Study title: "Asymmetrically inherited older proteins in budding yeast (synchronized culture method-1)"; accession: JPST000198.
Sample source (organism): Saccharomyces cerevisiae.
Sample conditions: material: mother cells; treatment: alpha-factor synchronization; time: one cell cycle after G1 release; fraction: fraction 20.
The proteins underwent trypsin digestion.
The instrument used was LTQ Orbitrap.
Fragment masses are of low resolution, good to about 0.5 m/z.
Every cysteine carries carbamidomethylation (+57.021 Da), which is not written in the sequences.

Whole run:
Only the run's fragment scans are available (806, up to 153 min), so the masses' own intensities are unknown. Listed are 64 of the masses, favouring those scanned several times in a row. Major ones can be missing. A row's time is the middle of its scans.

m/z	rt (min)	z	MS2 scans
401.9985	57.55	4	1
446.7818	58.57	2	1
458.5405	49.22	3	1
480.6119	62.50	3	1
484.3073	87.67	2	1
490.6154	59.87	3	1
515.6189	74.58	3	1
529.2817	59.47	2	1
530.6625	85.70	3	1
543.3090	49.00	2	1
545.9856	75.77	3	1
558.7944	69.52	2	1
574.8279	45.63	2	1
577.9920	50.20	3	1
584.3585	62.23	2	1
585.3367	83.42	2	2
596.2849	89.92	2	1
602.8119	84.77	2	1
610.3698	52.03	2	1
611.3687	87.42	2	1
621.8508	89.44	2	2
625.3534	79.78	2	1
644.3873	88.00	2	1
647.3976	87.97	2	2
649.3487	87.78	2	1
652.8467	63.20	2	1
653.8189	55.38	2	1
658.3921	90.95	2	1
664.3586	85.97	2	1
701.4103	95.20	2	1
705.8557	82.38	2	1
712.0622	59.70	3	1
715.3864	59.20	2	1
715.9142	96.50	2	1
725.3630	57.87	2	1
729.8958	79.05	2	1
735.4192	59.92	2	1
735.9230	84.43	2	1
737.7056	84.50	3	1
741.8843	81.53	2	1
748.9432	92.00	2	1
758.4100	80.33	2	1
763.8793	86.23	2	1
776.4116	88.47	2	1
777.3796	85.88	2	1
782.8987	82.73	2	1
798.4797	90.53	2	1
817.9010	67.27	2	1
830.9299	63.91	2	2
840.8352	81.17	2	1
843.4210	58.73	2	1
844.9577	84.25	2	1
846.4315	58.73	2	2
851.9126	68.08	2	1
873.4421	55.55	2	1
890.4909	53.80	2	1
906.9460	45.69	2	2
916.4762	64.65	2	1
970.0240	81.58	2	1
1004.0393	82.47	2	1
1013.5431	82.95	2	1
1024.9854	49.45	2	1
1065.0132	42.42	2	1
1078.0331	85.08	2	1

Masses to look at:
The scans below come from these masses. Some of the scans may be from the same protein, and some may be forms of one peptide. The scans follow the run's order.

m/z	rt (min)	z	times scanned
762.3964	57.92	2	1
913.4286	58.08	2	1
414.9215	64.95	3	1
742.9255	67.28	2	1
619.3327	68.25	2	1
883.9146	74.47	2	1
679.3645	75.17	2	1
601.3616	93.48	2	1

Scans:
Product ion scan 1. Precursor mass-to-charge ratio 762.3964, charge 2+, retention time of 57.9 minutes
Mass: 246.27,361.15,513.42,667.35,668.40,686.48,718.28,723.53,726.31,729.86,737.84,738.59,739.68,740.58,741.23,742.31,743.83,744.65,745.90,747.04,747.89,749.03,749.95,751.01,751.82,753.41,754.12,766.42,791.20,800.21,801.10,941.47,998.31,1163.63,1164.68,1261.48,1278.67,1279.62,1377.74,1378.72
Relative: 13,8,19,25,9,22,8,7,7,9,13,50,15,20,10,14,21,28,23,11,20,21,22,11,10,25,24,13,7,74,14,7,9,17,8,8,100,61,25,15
Proposed peptides:
  RYPSYVPNSVDVK 90%
From: Serine/threonine-protein kinase KIN2 (KIN2, P13186)
Interpreted peaks: b11 at 1278.67, b11+i at 1279.62, b12 at 1377.74, p-H2O²⁺ at 753.41, b5 at 667.35, b10 at 1163.63, b12+i at 1378.72, y2 at 246.27, b6 at 766.42, b5+i at 668.40, b10+i at 1164.68, y3 at 361.15, b11-NH3 at 1261.48

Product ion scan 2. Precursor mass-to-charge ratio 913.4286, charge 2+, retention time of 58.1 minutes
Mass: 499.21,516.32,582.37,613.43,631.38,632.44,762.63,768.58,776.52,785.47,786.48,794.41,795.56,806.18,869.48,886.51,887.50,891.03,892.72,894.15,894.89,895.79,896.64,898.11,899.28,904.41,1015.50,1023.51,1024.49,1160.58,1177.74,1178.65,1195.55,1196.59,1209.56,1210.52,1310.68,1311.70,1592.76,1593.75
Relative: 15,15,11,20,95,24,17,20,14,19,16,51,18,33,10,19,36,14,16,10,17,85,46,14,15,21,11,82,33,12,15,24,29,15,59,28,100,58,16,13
Proposed peptides:
  NTSNVTWTQYPYHSK 99%
From: Small ribosomal subunit protein mS47 (EHD3, P28817)
Interpreted peaks: y10 at 1310.68, y5 at 631.38, y8 at 1023.51, y9 at 1209.56, y10+i at 1311.70, y6 at 794.41, y8+i at 1024.49, y13²⁺ at 806.18, b10 at 1195.55, y9+i at 1210.52, y5+i at 632.44, y5-H2O at 613.43, b8-H2O at 886.51, b7-H2O at 785.47, y6+i at 795.56, y12²⁺ at 762.63, b13 at 1592.76, b10+i at 1196.59, b5-NH3 at 499.21, b5 or y4-H2O at 516.32, b9-NH3 at 1015.50

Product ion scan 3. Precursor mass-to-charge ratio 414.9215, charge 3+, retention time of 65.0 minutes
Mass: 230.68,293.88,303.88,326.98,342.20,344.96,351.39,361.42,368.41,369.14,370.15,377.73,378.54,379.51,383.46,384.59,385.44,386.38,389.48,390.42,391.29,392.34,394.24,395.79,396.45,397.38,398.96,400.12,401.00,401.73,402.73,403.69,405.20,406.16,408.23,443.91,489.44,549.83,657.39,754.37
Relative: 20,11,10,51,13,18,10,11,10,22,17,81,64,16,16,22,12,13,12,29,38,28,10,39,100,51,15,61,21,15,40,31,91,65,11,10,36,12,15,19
Proposed peptides:
  SGK[+6.0201]PLPDYLIK[+6.0201] 98%
From: Protein TBF1 (TBF1, Q02457)
Interpreted peaks: y6²⁺ at 377.73, b5 or b9²⁺ at 489.44, y6 at 754.37, y5 at 657.39, y9²⁺ at 549.83, b6²⁺ at 293.88, b7²⁺ at 351.39

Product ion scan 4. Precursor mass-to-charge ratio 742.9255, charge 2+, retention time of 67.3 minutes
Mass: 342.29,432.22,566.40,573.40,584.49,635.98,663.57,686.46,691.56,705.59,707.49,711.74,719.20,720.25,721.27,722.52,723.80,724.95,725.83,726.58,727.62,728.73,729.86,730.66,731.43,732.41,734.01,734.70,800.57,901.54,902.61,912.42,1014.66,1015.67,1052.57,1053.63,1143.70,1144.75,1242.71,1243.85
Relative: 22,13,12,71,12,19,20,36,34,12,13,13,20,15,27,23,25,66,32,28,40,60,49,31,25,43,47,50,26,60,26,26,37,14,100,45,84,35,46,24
Proposed peptides:
  NKVEITNLPLSTR 99%
From: Putative ATP-dependent RNA helicase YLR419W (YLR419W, Q06698)
Interpreted peaks: y10 at 1143.70, y5 at 573.40, y8 at 901.54, p-H2O²⁺ at 734.01, y11 at 1242.71, y9 at 1014.66, y6 at 686.46, y10+i at 1144.75, y8+i at 902.61, b8 at 912.42, y7 at 800.57, y11+i at 1243.85, b3 at 342.29, y9+i at 1015.67, b5 at 584.49, b5-H2O at 566.40

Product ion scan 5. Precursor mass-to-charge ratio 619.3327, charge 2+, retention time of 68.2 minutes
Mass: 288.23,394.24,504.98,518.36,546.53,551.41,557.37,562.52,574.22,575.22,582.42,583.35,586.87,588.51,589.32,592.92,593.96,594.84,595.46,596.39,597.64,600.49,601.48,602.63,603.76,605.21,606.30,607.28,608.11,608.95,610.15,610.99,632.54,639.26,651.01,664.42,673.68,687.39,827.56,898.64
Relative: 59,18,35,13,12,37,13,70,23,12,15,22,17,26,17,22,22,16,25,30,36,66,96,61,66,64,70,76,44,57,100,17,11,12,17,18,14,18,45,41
Proposed peptides:
  NPQAYLYLQK 99%
From: Protein arginine N-methyltransferase HSL7 (HSL7, P38274)
Interpreted peaks: p-H2O²⁺ at 610.15, y9²⁺ at 562.52, y6 at 827.56, y7 at 898.64, y4 at 551.41, b5 at 574.22, y5 at 664.42, b6 at 687.39, b4-NH3 at 394.24, b5-NH3 at 557.37

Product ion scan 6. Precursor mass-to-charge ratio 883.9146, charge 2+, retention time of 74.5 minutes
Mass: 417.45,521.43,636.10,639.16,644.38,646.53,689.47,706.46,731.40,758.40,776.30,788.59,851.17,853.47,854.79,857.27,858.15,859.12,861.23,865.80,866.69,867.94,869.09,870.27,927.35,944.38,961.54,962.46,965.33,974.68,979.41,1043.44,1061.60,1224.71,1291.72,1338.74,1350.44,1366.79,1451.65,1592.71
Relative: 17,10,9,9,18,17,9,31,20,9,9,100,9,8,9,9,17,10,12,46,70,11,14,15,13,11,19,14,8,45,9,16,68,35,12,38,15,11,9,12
Proposed peptides:
  NNSLNYSWGSNLNQR 99%
From: GTPase-activating protein GYP3 (MSB3, P48566)
Interpreted peaks: y7 at 788.59, y9 at 1061.60, y8 at 974.68, y11 at 1338.74, y10 at 1224.71, b6 at 706.46, y6 at 731.40, b8-H2O at 961.54, y5 at 644.38, y3 at 417.45, b8-H2O+i at 962.46, b14 at 1592.71, b7-NH3 at 776.30, y12 at 1451.65, b6-NH3 at 689.47, b8 at 979.41

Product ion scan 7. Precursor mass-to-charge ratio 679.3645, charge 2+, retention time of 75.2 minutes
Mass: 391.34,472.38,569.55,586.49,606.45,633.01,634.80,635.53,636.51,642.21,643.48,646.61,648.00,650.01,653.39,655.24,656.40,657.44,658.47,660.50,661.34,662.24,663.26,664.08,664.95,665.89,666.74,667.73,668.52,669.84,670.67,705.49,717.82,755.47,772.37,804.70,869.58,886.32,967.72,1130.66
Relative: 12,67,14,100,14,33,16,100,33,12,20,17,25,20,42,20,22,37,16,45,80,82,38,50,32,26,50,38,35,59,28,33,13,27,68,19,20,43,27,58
Proposed peptides:
  NIYYVLNPNNK[+6.0201] 50%
From: Negative regulator of RAS-cAMP pathway (MKS1, P34072), if the peptide is right
Interpreted peaks: y9 at 1130.66, b5 at 653.39, y6 at 705.49, y8 at 967.72, y7 at 804.70, b3 at 391.34

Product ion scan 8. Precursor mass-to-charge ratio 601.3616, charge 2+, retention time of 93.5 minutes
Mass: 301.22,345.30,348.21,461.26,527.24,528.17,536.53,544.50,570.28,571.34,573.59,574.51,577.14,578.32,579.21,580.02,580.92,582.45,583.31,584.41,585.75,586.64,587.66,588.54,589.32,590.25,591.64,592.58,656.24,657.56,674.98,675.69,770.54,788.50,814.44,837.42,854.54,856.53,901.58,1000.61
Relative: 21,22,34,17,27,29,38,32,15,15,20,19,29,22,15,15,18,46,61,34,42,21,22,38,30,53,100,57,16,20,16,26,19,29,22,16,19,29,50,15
Proposed peptides:
  NSVLITLLSNK 99%
From: E3 ubiquitin-protein ligase HUL5 (HUL5, P53119)
Interpreted peaks: y8 at 901.58, y3 at 348.21, y10²⁺ at 544.50, y7 at 788.50, b5 at 527.24, b3 at 301.22, b8 at 854.54, y7-H2O at 770.54, y4 at 461.26, y9 at 1000.61

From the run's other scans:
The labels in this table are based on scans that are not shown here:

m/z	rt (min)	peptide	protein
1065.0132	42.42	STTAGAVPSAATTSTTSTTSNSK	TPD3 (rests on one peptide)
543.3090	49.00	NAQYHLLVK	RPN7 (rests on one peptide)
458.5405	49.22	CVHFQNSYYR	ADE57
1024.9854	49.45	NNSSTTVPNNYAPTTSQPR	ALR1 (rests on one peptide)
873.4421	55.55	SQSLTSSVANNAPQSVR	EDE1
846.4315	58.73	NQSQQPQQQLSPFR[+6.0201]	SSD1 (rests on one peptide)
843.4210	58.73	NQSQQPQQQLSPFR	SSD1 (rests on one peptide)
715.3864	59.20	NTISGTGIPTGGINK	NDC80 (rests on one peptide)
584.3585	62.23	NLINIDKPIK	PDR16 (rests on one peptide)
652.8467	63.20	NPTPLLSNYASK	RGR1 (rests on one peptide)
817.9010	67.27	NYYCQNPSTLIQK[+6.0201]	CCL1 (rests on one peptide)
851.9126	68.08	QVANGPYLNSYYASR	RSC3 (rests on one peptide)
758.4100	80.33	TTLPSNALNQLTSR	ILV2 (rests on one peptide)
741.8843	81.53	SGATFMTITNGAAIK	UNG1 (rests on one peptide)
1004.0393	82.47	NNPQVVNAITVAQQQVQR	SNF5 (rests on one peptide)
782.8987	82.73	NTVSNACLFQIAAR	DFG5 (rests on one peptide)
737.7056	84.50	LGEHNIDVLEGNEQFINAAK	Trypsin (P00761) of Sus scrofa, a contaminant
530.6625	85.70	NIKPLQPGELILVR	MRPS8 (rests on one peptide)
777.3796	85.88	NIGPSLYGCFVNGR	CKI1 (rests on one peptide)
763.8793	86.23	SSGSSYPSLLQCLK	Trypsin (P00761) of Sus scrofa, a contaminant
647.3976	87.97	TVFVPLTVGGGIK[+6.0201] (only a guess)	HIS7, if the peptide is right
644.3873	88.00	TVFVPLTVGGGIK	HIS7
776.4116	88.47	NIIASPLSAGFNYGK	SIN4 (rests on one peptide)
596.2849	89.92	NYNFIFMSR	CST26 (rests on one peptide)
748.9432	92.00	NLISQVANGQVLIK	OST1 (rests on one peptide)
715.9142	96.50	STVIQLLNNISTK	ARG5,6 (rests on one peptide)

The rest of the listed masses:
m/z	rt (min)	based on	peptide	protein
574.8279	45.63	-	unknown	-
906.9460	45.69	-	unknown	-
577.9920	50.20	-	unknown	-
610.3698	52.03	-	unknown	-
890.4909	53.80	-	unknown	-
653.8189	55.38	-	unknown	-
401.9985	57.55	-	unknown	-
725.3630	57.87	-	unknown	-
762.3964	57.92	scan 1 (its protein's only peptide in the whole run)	RYPSYVPNSVDVK	KIN2 (rests on one peptide)
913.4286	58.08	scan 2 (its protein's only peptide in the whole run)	NTSNVTWTQYPYHSK	EHD3 (rests on one peptide)
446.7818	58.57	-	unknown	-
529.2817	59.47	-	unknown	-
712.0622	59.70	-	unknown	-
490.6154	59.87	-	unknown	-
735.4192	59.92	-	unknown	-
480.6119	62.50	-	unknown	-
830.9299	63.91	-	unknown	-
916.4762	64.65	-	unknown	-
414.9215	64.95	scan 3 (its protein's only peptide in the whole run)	SGK[+6.0201]PLPDYLIK[+6.0201]	TBF1 (rests on one peptide)
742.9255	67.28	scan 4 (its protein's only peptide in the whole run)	NKVEITNLPLSTR	YLR419W (rests on one peptide)
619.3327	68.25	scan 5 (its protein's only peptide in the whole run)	NPQAYLYLQK	HSL7 (rests on one peptide)
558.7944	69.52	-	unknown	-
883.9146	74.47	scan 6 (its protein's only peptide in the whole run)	NNSLNYSWGSNLNQR	MSB3 (rests on one peptide)
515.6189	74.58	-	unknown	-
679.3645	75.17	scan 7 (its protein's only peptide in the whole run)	NIYYVLNPNNK[+6.0201] (only a guess)	MKS1, if the peptide is right (rests on one peptide)
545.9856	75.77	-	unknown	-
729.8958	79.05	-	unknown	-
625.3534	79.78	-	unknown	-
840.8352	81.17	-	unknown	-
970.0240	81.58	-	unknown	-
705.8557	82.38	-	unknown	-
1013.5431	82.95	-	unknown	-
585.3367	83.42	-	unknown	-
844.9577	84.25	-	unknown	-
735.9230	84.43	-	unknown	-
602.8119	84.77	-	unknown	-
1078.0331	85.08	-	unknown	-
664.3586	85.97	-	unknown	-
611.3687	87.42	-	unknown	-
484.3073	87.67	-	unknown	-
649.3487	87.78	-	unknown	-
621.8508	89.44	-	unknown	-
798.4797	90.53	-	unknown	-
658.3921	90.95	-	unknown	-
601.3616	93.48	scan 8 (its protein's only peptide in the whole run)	NSVLITLLSNK	HUL5 (rests on one peptide)
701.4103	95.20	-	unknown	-